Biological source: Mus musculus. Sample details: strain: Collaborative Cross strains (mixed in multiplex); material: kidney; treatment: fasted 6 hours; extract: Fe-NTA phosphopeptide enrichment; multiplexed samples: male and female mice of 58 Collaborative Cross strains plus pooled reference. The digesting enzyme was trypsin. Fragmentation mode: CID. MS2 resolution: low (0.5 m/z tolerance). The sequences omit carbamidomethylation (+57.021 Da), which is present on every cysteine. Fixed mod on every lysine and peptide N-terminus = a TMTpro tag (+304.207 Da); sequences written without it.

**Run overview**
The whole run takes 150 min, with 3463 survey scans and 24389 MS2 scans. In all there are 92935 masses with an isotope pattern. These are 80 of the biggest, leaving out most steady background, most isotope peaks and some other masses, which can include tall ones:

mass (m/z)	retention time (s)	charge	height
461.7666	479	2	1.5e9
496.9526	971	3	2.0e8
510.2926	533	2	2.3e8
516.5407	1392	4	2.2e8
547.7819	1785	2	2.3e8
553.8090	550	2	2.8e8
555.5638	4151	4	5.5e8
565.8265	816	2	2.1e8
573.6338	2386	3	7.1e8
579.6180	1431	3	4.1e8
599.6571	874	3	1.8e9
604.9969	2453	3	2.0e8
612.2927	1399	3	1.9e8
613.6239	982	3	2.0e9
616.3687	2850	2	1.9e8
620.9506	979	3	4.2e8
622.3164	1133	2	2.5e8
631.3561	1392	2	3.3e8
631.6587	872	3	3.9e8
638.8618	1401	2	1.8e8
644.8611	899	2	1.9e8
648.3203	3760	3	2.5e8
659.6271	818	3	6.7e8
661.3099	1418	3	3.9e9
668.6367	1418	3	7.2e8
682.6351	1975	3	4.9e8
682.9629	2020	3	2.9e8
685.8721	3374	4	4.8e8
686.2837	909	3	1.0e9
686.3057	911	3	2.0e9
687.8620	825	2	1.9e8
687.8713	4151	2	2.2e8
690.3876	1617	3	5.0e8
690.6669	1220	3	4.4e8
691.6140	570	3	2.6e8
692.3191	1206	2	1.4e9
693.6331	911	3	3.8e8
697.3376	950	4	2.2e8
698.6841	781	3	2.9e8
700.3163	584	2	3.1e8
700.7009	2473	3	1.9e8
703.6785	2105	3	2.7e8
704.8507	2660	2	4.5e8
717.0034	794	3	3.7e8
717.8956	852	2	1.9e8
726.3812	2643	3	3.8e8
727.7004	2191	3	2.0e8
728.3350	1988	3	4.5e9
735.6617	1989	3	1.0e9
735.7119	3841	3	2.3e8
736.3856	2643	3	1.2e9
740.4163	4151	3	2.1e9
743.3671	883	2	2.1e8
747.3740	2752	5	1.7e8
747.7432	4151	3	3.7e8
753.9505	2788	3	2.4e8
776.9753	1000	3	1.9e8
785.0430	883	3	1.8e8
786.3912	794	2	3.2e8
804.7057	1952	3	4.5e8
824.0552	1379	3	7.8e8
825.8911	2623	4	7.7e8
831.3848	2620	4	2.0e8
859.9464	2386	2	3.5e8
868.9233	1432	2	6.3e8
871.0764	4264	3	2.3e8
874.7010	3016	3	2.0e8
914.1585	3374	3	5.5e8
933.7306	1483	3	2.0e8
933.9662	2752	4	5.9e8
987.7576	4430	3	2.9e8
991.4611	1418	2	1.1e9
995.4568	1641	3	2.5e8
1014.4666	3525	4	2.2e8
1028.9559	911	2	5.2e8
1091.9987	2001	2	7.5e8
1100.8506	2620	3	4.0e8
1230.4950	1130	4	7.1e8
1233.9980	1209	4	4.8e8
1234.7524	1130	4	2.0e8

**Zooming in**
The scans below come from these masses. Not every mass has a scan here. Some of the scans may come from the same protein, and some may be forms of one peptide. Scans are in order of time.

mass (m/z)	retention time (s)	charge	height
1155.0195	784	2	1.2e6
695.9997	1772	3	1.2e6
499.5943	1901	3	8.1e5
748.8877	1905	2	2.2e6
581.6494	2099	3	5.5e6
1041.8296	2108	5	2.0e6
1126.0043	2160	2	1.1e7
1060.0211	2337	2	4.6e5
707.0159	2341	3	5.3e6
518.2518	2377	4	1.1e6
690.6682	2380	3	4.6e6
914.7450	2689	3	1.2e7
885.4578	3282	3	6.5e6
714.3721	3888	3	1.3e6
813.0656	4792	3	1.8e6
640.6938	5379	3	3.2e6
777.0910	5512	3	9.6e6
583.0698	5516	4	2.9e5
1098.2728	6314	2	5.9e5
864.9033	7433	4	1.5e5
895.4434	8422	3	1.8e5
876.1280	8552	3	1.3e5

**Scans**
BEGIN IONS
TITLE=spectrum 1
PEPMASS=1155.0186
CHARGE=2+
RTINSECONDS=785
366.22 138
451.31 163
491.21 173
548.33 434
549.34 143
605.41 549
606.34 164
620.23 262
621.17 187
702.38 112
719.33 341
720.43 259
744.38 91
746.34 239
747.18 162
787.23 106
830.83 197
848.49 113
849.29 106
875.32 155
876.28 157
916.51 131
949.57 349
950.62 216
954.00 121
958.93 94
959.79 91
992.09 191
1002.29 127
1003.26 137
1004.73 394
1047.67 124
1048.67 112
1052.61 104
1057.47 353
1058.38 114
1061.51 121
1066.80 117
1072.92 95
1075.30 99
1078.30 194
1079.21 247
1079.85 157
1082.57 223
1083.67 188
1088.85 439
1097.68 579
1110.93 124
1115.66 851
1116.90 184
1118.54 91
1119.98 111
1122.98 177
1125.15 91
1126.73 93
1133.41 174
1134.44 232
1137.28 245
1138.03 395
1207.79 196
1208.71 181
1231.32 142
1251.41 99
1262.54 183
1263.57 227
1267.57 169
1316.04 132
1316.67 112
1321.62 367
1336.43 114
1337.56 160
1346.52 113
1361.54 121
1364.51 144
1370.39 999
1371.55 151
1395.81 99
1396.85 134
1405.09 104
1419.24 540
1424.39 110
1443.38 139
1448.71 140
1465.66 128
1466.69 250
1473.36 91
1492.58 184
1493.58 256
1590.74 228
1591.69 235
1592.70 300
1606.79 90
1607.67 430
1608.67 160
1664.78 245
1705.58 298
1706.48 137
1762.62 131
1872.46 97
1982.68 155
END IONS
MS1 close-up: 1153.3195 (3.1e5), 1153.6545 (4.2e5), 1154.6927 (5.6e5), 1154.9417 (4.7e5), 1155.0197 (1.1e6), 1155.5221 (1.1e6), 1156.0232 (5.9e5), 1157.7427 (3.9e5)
Suggested sequence: unidentified

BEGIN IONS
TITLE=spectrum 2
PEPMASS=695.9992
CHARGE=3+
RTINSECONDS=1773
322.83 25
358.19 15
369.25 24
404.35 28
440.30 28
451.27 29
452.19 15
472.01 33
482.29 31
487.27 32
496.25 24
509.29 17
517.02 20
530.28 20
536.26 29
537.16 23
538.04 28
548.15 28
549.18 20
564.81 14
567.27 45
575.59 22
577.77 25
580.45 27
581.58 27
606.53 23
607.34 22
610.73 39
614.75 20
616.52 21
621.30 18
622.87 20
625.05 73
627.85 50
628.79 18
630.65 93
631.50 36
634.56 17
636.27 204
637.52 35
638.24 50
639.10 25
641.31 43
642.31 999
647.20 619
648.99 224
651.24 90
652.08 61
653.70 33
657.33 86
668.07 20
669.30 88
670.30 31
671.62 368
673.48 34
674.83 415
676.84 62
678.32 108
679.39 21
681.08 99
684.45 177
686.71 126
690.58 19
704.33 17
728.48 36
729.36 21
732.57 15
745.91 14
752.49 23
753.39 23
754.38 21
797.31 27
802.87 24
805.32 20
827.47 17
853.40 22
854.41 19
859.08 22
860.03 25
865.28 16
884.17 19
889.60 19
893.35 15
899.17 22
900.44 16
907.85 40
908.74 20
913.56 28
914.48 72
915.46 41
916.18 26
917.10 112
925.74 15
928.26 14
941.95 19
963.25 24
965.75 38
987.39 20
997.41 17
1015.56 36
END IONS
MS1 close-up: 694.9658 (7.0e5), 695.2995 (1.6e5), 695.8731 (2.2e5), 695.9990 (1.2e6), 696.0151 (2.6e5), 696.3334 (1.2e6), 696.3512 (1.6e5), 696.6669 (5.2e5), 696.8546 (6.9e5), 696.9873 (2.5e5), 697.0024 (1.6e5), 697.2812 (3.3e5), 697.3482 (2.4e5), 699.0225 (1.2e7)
Suggested sequence: RNS[Phospho]AEETWM[Oxidation]VIHGR (highly likely)
Peak annotations: 369.25 -> y3; 482.29 -> y4; 728.48 -> y6; 1015.56 -> y8; 630.65 -> b8-H3PO4^2; 729.36 -> y6 isotope

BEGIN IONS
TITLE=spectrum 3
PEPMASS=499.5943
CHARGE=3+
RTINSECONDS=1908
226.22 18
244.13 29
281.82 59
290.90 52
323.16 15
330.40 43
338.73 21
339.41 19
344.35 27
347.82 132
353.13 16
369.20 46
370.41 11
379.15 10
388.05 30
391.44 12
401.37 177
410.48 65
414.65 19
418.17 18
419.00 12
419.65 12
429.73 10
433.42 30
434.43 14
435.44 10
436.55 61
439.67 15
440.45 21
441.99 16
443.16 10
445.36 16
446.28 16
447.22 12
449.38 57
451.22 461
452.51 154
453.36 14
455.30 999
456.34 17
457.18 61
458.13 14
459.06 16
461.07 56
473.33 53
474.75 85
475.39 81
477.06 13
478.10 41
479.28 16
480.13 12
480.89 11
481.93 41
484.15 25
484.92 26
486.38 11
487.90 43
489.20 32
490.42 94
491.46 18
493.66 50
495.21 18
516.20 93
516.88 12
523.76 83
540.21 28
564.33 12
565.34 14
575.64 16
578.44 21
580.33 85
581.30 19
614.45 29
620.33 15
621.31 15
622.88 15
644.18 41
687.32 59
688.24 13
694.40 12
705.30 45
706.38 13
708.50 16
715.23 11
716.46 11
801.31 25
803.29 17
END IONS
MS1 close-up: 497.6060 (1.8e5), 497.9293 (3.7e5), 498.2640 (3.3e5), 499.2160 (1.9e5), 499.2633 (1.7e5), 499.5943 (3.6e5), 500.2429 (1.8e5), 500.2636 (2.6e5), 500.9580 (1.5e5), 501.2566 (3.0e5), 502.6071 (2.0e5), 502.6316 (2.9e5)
Suggested sequence: M[Oxidation]QDT[Phospho]GLK (highly likely)
Peak annotations: 451.22 -> y1; 452.51 -> b1; 580.33 -> b2; 410.48 -> y5-H3PO4^2; 474.75 -> b6-H3PO4^2 or y6-H3PO4^2; 523.76 -> b6^2 or y6^2; 453.36 -> b1 isotope; 581.30 -> b2 isotope

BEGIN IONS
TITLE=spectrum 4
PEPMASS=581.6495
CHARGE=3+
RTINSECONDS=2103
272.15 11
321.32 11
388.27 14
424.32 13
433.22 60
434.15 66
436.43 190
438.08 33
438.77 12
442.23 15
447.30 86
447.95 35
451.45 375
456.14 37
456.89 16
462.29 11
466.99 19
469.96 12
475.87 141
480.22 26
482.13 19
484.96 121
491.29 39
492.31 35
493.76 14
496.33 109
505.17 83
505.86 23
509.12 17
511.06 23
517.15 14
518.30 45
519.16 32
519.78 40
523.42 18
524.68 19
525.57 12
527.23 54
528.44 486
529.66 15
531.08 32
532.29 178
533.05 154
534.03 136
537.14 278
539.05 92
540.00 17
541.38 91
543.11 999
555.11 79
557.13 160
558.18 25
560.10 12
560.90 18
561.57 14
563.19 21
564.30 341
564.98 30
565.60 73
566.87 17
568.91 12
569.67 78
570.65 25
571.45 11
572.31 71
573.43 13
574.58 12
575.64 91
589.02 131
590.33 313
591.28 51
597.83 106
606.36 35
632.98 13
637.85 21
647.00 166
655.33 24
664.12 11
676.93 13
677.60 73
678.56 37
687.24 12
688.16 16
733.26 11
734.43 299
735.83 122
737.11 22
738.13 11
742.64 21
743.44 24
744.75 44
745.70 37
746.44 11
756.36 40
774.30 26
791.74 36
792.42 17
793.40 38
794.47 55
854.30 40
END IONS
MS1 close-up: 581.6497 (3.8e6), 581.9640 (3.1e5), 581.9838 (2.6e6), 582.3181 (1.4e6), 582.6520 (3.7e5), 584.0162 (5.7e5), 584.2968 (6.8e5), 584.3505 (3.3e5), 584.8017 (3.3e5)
Suggested sequence: ESS[Phospho]PSHGLLK (more likely than not); alternatively ES[Phospho]SPSHGLLK (less likely); alternatively ESSPS[Phospho]HGLLK (less likely)
Peak annotations (best match): 451.45 -> y1; 564.30 -> y2; 734.43 -> y4; 436.43 -> y5^2; 528.44 -> y7^2; 655.33 -> y9^2; 505.17 -> b6^2; 647.00 -> b9^2; 774.30 -> b5-H3PO4; 456.14 -> b6-H3PO4^2; 496.33 -> b6-H2O^2; 484.96 -> b7-H3PO4^2; 541.38 -> b8-H3PO4^2; 597.83 -> b9-H3PO4^2; 590.33 -> b8^2 or b3-H3PO4; 575.64 -> prec-H2O^3

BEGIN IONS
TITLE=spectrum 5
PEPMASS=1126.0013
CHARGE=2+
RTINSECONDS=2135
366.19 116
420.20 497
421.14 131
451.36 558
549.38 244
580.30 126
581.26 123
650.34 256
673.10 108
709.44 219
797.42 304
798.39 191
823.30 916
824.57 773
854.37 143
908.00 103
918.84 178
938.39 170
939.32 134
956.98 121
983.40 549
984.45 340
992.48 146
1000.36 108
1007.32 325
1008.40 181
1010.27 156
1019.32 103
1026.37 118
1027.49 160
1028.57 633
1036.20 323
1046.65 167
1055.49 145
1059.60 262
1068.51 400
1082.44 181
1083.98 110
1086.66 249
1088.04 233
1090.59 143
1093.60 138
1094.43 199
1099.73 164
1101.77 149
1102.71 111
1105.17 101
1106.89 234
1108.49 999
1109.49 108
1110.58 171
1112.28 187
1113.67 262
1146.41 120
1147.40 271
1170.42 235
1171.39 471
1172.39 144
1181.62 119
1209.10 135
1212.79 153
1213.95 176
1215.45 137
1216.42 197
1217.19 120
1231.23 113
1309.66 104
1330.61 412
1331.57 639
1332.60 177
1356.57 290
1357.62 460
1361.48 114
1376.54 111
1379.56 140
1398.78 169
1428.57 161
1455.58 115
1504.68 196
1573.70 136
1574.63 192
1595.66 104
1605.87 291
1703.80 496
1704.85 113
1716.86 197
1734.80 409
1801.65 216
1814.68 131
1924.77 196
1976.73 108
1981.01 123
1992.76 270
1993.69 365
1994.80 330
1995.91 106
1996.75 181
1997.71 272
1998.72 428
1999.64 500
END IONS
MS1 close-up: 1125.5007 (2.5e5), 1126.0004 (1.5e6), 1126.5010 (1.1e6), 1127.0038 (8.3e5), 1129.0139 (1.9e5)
Suggested sequence: DETFGEYS[Phospho]DNEEK (almost certain)
Peak annotations: 451.36 -> y1; 580.30 -> y2; 709.44 -> y3; 823.30 -> y4; 938.39 -> y5; 420.20 -> b1; 549.38 -> b2; 650.34 -> b3; 797.42 -> b4; 854.37 -> b5; 983.40 -> b6; 1146.41 -> b7; 1428.57 -> b9; 1007.32 -> y6-H3PO4; 1170.42 -> y7-H3PO4; 1379.56 -> y8-H2O; 1356.57 -> y9-H3PO4; 1814.68 -> y12-NH3; 1215.45 -> b8-H3PO4; 1330.61 -> b9-H3PO4; 1573.70 -> b11-H3PO4; 421.14 -> b1 isotope; 798.39 -> b4 isotope; 984.45 -> b6 isotope; 1008.40 -> y6-H3PO4 isotope

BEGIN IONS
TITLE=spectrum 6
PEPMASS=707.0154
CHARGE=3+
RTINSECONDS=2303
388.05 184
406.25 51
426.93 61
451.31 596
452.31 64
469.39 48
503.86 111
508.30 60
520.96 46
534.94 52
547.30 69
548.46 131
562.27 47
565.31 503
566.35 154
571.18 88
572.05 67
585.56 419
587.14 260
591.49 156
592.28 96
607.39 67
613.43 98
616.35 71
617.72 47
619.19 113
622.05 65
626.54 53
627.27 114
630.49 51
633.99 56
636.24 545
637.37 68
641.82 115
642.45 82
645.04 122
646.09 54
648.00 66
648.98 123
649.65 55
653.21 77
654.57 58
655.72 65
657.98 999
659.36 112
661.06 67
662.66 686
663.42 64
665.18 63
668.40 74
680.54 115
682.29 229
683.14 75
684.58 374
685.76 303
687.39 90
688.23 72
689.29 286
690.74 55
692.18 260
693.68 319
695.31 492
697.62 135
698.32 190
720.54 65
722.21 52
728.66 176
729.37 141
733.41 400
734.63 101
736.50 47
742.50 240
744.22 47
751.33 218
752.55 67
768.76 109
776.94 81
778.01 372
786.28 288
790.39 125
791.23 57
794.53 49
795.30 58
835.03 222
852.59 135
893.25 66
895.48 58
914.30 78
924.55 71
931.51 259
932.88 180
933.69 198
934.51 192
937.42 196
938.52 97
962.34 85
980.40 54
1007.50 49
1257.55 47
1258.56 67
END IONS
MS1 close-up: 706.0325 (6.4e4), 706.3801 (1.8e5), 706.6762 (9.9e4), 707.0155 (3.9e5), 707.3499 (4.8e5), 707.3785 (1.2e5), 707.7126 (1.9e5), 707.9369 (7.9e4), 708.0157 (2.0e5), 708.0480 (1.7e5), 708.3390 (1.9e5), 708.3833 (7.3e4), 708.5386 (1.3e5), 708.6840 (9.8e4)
Suggested sequence: TGQAAGFS[Phospho]YTDANK (almost certain)
Peak annotations: 451.31 -> y1; 565.31 -> y2; 751.33 -> y4; 693.68 -> y9^2; 729.37 -> y10^2; 406.25 -> b1; 733.41 -> b5; 790.39 -> b6; 937.42 -> b7; 684.58 -> b10^2; 742.50 -> b11^2; 778.01 -> b12^2; 835.03 -> b13^2; 547.30 -> y2-H2O; 616.35 -> y8-H3PO4^2; 680.54 -> y10-H3PO4^2; 503.86 -> b8-H3PO4^2; 585.56 -> b9-H3PO4^2; 768.76 -> b12-H2O^2; 636.24 -> y3 or b10-H3PO4^2; 452.31 -> y1 isotope; 566.35 -> y2 isotope; 791.23 -> b6 isotope; 938.52 -> b7 isotope

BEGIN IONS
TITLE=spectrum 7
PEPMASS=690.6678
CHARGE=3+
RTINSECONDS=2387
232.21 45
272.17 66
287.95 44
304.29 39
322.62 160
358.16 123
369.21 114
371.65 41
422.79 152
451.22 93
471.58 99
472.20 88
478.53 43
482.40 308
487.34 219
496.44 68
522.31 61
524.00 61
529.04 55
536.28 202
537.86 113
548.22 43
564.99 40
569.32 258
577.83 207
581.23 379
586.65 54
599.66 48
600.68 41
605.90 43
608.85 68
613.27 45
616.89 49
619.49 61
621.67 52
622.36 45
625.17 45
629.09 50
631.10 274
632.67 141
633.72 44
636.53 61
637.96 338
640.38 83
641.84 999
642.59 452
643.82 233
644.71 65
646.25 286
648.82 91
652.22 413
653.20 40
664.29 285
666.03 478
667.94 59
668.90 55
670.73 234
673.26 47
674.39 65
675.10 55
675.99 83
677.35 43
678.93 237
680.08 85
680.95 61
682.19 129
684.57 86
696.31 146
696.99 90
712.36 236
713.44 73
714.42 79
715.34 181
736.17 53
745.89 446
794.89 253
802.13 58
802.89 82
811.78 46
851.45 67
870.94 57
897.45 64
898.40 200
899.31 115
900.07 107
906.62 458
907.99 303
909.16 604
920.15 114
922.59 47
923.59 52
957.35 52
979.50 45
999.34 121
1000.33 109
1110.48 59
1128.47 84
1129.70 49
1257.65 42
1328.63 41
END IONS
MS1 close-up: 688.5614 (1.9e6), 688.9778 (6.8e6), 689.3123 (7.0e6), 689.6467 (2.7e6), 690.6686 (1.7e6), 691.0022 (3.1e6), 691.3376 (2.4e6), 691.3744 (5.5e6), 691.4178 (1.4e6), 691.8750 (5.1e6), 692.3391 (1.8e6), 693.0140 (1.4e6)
Compared with scan 2, this peptide measures about 15.99 Da lighter. Shared peaks include that scan's y3 and y4. Moved by the same mass: that scan's y6 to 712.36, y8 to 999.34.
Suggested sequence: RNS[Phospho]AEETWMVIHGR (almost certain)
Peak annotations: 232.21 -> y2; 369.21 -> y3; 482.40 -> y4; 581.23 -> y5; 712.36 -> y6; 898.40 -> y7; 999.34 -> y8; 1128.47 -> y9; 564.99 -> y9^2; 1257.65 -> y10; 1328.63 -> y11; 471.58 -> b5^2; 536.28 -> b6^2; 794.89 -> b10^2; 851.45 -> b11^2; 920.15 -> b12^2; 632.67 -> b13^3; 322.62 -> b3-H3PO4^2; 715.34 -> b4-H3PO4; 358.16 -> b4-H3PO4^2; 422.79 -> b5-H3PO4^2; 487.34 -> b6-H3PO4^2; 537.86 -> b7-H3PO4^2; 577.83 -> b7-H2O^2; 631.10 -> b8-H3PO4^2; 670.73 -> b8-H2O^2; 696.31 -> b9-H3PO4^2; 802.89 -> b11-H3PO4^2; 870.94 -> b12-H3PO4^2; 713.44 -> y6 isotope; 899.31 -> y7 isotope

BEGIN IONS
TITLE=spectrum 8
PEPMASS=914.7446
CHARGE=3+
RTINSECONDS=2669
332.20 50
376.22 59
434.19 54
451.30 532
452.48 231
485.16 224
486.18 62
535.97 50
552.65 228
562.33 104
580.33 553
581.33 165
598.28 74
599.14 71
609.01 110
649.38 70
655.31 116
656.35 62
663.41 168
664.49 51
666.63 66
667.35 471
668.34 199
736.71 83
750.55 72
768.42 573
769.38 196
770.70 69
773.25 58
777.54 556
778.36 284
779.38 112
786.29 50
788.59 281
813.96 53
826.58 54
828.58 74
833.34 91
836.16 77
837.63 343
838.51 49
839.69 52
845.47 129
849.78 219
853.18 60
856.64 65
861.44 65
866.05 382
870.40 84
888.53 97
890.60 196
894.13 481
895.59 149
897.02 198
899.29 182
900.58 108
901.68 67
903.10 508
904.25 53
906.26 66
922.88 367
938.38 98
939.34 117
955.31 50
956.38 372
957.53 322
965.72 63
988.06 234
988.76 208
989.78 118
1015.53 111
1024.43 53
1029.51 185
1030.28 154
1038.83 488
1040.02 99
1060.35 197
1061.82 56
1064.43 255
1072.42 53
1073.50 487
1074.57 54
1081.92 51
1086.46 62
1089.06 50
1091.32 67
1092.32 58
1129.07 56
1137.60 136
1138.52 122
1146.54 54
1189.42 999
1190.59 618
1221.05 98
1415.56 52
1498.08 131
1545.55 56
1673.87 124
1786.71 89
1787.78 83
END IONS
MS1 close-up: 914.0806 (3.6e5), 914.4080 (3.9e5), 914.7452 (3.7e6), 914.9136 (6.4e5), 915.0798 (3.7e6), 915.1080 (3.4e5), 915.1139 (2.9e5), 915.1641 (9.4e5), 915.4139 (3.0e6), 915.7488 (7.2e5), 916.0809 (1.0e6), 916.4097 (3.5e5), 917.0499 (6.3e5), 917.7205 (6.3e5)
Suggested sequence: ES[Phospho]ESDQEPEEEIGMTSEK (about even); alternatively ESES[Phospho]DQEPEEEIGMTSEK (about even)
Peak annotations (best match): 451.30 -> y1; 580.33 -> y2; 667.35 -> y3; 768.42 -> y4; 956.38 -> y6; 777.54 -> y11^2; 434.19 -> b1; 1060.35 -> b6; 1189.42 -> b7; 1415.56 -> b9; 837.63 -> b11^2; 1786.71 -> b12; 894.13 -> b12^2; 988.06 -> b14^2; 1038.83 -> b15^2; 1081.92 -> b16^2; 562.33 -> y2-H2O; 649.38 -> y3-H2O; 655.31 -> y9-H2O^2; 897.02 -> y13-H2O^2; 788.59 -> b11-H3PO4^2; 1029.51 -> b15-H2O^2; 1137.60 -> b17-H2O^2; 833.34 -> y12-NH3^2 or y12-H2O^2; 581.33 -> y2 isotope; 668.34 -> y3 isotope; 769.38 -> y4 isotope; 1190.59 -> b7 isotope; 1787.78 -> b12 isotope

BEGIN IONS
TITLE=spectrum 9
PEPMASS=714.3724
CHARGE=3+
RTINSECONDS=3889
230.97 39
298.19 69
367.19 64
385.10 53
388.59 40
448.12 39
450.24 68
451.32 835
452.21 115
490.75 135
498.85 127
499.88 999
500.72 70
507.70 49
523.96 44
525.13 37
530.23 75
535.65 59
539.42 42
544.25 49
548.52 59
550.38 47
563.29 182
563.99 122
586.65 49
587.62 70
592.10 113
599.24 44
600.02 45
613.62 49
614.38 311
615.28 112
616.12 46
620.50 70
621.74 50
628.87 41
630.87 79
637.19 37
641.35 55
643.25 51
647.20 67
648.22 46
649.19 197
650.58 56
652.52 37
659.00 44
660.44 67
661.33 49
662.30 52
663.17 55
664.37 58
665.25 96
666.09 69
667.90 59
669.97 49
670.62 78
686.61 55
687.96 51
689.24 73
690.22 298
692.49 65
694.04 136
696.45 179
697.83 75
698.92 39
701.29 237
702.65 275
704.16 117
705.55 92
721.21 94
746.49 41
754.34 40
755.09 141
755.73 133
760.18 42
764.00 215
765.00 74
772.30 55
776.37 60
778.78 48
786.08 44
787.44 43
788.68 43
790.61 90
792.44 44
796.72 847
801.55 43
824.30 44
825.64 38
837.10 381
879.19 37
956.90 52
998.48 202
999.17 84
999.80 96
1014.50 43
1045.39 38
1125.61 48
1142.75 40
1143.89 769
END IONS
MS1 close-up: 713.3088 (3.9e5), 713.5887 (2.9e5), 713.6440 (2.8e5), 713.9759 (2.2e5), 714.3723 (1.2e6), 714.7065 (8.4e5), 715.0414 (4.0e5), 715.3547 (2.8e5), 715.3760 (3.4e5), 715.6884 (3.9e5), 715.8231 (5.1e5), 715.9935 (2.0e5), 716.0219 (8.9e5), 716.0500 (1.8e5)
Suggested sequence: GS[Phospho]ILSATEPEASYK (highly likely); alternatively GSILS[Phospho]ATEPEASYK (less likely)
Peak annotations (best match): 451.32 -> y1; 614.38 -> y2; 701.29 -> y3; 998.48 -> y6; 499.88 -> y6^2; 694.04 -> y10^2; 1014.50 -> b7; 721.21 -> b11^2; 544.25 -> b3-H3PO4; 498.85 -> b7-H2O^2; 563.29 -> b8-H2O^2; 796.72 -> b13-H3PO4^2; 837.10 -> b13-H2O^2; 452.21 -> y1 isotope; 615.28 -> y2 isotope

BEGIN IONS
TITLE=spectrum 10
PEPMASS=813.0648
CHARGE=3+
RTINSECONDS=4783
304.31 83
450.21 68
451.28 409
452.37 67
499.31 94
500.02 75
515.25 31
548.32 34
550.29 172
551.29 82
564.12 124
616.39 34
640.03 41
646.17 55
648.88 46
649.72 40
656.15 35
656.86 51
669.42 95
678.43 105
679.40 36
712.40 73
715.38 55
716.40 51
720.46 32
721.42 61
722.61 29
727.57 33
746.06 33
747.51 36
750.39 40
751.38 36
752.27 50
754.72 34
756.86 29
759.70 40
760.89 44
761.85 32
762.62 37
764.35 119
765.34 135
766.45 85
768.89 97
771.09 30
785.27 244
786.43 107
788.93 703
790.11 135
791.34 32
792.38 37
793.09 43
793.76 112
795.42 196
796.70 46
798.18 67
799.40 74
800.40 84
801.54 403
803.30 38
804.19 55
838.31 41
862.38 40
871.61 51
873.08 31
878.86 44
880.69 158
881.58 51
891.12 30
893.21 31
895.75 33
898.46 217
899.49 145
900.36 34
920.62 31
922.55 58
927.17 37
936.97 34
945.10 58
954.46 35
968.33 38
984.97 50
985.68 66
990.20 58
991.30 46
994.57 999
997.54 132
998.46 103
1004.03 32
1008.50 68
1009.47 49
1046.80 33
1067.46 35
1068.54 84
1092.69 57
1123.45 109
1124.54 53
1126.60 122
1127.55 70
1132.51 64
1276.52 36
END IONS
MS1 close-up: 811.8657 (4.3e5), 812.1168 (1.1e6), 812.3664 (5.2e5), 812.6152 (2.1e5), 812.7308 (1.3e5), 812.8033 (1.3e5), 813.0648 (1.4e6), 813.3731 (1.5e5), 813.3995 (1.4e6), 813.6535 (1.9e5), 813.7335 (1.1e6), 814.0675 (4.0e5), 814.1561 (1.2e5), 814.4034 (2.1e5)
Suggested sequence: TS[Phospho]LVIVESTDDQSQVFER (more likely than not); alternatively T[Phospho]SLVIVESTDDQSQVFER (less likely)
Peak annotations (best match): 304.31 -> y2; 451.28 -> y3; 550.29 -> y4; 678.43 -> y5; 765.34 -> y6; 1008.50 -> y8; 1123.45 -> y9; 785.27 -> b4; 898.46 -> b5; 997.54 -> b6; 499.31 -> b6^2; 1126.60 -> b7; 880.69 -> b13^2; 764.35 -> b11-H2O^2 or b11-NH3^2; 452.37 -> y3 isotope; 551.29 -> y4 isotope; 679.40 -> y5 isotope; 766.45 -> y6 isotope; 786.43 -> b4 isotope; 899.49 -> b5 isotope; 998.46 -> b6 isotope; 1009.47 -> y8 isotope; 1124.54 -> y9 isotope; 1127.55 -> b7 isotope

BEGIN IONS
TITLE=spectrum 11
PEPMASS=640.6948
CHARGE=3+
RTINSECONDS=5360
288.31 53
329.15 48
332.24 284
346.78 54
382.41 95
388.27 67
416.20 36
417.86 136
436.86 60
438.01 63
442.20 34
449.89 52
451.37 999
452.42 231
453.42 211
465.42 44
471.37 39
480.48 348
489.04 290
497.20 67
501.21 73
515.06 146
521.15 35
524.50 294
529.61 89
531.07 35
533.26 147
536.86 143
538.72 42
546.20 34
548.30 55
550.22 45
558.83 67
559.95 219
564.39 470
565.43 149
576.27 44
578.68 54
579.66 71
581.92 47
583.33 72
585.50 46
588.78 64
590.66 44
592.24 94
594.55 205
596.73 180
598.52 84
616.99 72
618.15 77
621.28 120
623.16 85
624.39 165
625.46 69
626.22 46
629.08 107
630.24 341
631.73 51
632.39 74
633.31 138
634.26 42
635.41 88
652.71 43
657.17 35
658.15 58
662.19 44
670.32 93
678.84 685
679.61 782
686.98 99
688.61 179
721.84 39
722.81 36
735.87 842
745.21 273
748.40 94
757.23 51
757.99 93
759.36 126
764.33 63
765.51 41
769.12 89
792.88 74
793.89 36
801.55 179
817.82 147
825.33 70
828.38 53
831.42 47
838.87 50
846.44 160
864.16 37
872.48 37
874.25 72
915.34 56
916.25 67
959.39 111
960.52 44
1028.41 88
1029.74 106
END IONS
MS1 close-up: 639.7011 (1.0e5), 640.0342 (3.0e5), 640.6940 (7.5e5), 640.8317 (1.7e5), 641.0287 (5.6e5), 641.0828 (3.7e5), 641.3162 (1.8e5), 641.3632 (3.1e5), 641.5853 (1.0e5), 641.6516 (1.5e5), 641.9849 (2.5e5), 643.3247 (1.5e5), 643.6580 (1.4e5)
Suggested sequence: ISGTT[Phospho]ALQEALK (about even); alternatively IS[Phospho]GTTALQEALK (less likely); alternatively ISGT[Phospho]TALQEALK (less likely)
Peak annotations (best match): 451.37 -> y1; 564.39 -> y2; 635.41 -> y3; 915.34 -> b6; 1028.41 -> b7; 515.06 -> b7^2; 678.84 -> b10^2; 735.87 -> b11^2; 594.55 -> b9-H3PO4^2; 630.24 -> b10-H3PO4^2; 452.42 -> y1 isotope; 565.43 -> y2 isotope

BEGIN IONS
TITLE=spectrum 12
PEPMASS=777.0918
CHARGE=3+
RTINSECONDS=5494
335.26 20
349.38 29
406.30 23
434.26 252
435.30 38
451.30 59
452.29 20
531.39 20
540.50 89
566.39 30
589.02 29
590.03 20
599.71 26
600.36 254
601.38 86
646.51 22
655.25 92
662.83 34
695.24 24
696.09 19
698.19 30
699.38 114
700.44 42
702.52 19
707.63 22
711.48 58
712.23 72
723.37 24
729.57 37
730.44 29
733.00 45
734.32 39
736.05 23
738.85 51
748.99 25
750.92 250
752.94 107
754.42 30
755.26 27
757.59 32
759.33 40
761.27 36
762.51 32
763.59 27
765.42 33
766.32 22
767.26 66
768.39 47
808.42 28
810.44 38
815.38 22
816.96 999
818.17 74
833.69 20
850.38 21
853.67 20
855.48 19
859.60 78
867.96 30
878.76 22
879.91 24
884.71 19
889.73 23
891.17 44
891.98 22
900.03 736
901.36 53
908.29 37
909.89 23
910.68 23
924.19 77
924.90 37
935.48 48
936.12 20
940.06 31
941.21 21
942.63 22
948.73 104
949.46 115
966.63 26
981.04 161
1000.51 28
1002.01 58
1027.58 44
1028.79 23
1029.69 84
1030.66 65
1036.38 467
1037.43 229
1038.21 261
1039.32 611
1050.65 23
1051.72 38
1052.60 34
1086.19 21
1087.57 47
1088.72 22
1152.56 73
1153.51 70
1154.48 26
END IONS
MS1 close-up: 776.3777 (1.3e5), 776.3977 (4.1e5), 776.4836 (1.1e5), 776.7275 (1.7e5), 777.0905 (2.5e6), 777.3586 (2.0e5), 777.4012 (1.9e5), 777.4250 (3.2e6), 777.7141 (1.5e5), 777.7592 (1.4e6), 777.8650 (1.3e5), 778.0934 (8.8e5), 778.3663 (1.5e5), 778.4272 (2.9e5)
Suggested sequence: EPS[Phospho]PILRPNLEGSGLLPR (almost certain)
Peak annotations: 699.38 -> y7; 1152.56 -> y11; 655.25 -> y12^2; 816.96 -> y15^2; 900.03 -> y16^2; 948.73 -> y17^2; 434.26 -> b1; 531.39 -> b2; 698.19 -> b3; 1029.69 -> b16^2; 540.50 -> b7-H3PO4^2; 702.52 -> b10-H3PO4^2; 924.19 -> b15-H3PO4^2; 981.04 -> b16-H3PO4^2; 600.36 -> b3-H3PO4 or y16^3; 435.30 -> b1 isotope; 700.44 -> y7 isotope

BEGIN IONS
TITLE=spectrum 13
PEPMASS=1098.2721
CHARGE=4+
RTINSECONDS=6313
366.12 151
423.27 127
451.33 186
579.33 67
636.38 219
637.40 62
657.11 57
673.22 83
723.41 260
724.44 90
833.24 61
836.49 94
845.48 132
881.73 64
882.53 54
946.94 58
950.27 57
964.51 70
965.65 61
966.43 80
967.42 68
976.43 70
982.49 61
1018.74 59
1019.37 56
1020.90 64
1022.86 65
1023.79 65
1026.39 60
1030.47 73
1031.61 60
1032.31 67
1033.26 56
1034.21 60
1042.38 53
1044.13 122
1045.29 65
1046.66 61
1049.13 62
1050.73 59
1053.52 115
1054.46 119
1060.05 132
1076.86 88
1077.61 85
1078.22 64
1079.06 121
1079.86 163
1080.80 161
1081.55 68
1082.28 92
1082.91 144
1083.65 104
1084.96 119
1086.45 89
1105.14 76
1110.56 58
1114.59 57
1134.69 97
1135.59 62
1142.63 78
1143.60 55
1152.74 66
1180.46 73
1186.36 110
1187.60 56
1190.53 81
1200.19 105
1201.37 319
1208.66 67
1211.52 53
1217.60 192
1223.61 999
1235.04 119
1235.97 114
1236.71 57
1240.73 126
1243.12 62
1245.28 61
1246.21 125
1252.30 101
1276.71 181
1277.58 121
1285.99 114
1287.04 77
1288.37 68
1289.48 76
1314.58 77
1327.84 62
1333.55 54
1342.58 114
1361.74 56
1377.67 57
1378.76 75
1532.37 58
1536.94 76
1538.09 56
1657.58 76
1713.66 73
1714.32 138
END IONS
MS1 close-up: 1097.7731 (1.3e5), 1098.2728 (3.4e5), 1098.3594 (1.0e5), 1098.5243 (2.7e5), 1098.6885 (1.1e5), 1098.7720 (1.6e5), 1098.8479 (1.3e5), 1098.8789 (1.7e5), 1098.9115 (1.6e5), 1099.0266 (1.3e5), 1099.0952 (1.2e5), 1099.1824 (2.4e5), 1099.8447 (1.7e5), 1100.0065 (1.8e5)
Suggested sequence: none found

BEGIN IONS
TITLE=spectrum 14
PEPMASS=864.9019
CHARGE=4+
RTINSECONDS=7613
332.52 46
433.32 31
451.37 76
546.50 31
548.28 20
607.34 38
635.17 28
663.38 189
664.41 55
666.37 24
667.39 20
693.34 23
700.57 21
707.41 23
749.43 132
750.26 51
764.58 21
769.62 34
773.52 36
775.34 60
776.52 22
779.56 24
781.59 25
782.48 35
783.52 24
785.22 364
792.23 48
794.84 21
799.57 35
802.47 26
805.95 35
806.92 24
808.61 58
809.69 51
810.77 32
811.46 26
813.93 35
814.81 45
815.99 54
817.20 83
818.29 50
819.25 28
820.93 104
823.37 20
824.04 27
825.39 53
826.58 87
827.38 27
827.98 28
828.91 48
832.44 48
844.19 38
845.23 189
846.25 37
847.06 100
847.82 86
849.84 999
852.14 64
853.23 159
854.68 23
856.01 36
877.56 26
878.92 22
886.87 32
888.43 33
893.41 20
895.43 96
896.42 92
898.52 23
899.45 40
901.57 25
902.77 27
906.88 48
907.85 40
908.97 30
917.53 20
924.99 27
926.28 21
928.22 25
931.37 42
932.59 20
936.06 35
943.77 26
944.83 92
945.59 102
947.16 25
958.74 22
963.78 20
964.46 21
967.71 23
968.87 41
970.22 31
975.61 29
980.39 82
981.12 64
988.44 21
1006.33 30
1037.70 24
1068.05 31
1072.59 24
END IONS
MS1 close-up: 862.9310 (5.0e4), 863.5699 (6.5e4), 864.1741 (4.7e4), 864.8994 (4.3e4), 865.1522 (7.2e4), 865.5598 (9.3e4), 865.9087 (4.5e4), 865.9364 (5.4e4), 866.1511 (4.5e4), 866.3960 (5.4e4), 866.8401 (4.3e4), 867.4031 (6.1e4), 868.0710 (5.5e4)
Suggested sequence: QITQEDDDS[Phospho]DEEVAPENFFSLPDK (more likely than not); alternatively QIT[Phospho]QEDDDSDEEVAPENFFSLPDK (less likely)
Peak annotations (best match): 451.37 -> y1; 663.38 -> y3; 749.43 -> y10^2; 785.22 -> y11^2; 895.43 -> b12^2; 944.83 -> b13^2; 980.39 -> b14^2 or b15-H3PO4^2; 664.41 -> y3 isotope

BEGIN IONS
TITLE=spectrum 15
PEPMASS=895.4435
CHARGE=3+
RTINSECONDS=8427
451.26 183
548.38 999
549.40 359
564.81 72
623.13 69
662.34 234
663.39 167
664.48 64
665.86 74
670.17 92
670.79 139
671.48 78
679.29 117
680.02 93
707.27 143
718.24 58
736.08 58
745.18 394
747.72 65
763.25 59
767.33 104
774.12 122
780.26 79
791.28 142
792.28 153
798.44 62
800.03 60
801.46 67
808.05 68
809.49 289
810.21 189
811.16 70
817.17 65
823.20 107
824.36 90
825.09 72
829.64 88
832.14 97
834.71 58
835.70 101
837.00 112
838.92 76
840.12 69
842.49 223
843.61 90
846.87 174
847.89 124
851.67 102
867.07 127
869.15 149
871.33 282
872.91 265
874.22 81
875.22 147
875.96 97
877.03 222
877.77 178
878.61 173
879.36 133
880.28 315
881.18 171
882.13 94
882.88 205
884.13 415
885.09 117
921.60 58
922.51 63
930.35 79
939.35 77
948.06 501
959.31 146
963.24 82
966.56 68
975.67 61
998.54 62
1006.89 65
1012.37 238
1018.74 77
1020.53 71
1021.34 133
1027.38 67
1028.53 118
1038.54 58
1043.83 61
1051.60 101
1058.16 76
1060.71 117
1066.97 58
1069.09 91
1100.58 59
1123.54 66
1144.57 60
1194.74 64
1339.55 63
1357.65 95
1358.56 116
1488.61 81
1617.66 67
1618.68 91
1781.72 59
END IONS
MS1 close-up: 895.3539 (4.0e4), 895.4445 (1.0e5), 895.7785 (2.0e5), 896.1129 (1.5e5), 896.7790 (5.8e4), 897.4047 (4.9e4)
Suggested sequence: GIT[Phospho]WGEDTLMEYLENPK (highly likely)
Peak annotations: 451.26 -> y1; 548.38 -> y2; 662.34 -> y3; 791.28 -> y4; 842.49 -> b4; 1028.53 -> b6; 1357.65 -> b9; 679.29 -> b9^2; 1488.61 -> b10; 745.18 -> b10^2; 1617.66 -> b11; 809.49 -> b11^2; 1012.37 -> b14^2; 1069.09 -> b15^2; 801.46 -> b5-H3PO4; 930.35 -> b6-H3PO4; 1339.55 -> b9-H2O; 963.24 -> b14-H3PO4^2; 549.40 -> y2 isotope; 843.61 -> b4 isotope

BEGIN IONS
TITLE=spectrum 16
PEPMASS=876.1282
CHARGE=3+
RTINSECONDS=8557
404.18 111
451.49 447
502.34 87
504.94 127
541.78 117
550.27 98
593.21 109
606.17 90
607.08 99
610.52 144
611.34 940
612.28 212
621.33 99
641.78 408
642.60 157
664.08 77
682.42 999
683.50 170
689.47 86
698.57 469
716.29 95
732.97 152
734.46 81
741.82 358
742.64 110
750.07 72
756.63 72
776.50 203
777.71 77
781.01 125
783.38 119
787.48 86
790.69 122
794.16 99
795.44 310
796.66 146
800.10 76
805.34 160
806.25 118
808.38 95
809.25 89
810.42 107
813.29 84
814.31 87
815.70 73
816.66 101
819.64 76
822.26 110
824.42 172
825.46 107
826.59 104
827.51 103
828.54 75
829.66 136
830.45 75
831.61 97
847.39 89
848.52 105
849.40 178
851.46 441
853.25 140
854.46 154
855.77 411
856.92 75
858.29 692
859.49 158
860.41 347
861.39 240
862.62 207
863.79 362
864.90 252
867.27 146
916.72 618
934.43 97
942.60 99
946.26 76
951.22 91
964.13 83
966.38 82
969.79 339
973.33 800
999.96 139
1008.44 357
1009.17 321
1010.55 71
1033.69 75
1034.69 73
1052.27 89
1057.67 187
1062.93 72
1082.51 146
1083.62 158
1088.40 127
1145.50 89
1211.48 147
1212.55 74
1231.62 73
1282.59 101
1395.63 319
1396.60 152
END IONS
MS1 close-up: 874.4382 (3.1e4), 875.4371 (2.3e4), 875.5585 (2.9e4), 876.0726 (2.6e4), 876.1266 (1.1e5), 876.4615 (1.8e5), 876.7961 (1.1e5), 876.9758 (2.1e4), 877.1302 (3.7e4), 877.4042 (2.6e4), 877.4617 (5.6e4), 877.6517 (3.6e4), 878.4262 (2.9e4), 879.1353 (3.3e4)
Suggested sequence: VSS[Phospho]PTLLEALSSDFLACK (more likely than not); alternatively VS[Phospho]SPTLLEALSSDFLACK (less likely); alternatively VSSPT[Phospho]LLEALSSDFLACK (less likely)
Peak annotations (best match): 451.49 -> y1; 611.34 -> y2; 682.42 -> y3; 795.44 -> y4; 942.60 -> y5; 1057.67 -> y6; 1231.62 -> y8; 829.66 -> y12^2; 404.18 -> b1; 1082.51 -> b7; 1211.48 -> b8; 1282.59 -> b9; 641.78 -> b9^2; 1395.63 -> b10; 698.57 -> b10^2; 741.82 -> b11^2; 916.72 -> b14^2; 973.33 -> b15^2; 1008.44 -> b16^2; 664.08 -> y9-H2O^2; 1062.93 -> y17-H3PO4^2; 794.16 -> b13-H3PO4^2; 612.28 -> y2 isotope; 683.50 -> y3 isotope; 1212.55 -> b8 isotope; 1396.60 -> b10 isotope

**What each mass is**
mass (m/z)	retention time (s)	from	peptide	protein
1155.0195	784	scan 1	unassigned	-
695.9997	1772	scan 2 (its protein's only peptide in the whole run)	RNS[Phospho]AEETWM[Oxidation]VIHGR	Cyb5b (rests on one peptide)
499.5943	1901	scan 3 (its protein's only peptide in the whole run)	M[Oxidation]QDT[Phospho]GLK	Fsip2 (rests on one peptide)
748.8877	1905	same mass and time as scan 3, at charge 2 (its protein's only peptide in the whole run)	M[Oxidation]QDT[Phospho]GLK	Fsip2 (rests on one peptide)
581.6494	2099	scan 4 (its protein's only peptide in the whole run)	ESS[Phospho]PSHGLLK (site uncertain)	Vcpip1 (rests on one peptide)
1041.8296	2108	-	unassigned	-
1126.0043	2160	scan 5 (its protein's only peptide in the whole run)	DETFGEYS[Phospho]DNEEK	L1cam (rests on one peptide)
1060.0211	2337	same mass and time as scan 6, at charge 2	TGQAAGFS[Phospho]YTDANK	Cycs
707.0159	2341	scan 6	TGQAAGFS[Phospho]YTDANK	Cycs
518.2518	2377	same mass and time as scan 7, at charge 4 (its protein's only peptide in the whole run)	RNS[Phospho]AEETWMVIHGR	Cyb5b (rests on one peptide)
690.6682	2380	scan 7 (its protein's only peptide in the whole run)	RNS[Phospho]AEETWMVIHGR	Cyb5b (rests on one peptide)
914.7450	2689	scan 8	ES[Phospho]ESDQEPEEEIGMTSEK (site uncertain)	Ank2
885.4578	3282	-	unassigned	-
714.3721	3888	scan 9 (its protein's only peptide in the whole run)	GS[Phospho]ILSATEPEASYK (site uncertain)	Slc16a4 (rests on one peptide)
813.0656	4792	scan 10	TS[Phospho]LVIVESTDDQSQVFER (site uncertain)	Ank2
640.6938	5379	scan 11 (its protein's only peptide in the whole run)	ISGTT[Phospho]ALQEALK (site uncertain)	Clip1 (or a close relative) (rests on one peptide)
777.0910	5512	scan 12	EPS[Phospho]PILRPNLEGSGLLPR	Trim56
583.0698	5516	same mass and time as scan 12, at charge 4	EPS[Phospho]PILRPNLEGSGLLPR	Trim56
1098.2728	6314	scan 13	unassigned	-
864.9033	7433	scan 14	QITQEDDDS[Phospho]DEEVAPENFFSLPDK (site uncertain)	Prcc
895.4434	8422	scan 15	GIT[Phospho]WGEDTLMEYLENPK	Cycs
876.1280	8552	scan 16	VSS[Phospho]PTLLEALSSDFLACK (site uncertain)	Trim56

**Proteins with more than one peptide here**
- Scans 6 and 15: 2 peptides of Cytochrome c, somatic (Cycs, P62897). These scans cover residues 41-54 and 57-73 of its 105 residues.
- Scans 8 and 10: 2 peptides of Ankyrin-2 (Ank2, Q8C8R3). These scans cover residues 1425-1442 and 3785-3802 of its 3898 residues.
- Scans 12 and 16: 2 peptides of E3 ubiquitin-protein ligase TRIM56 (Trim56, Q80VI1). These scans cover residues 5-22 and 452-469 of its 734 residues.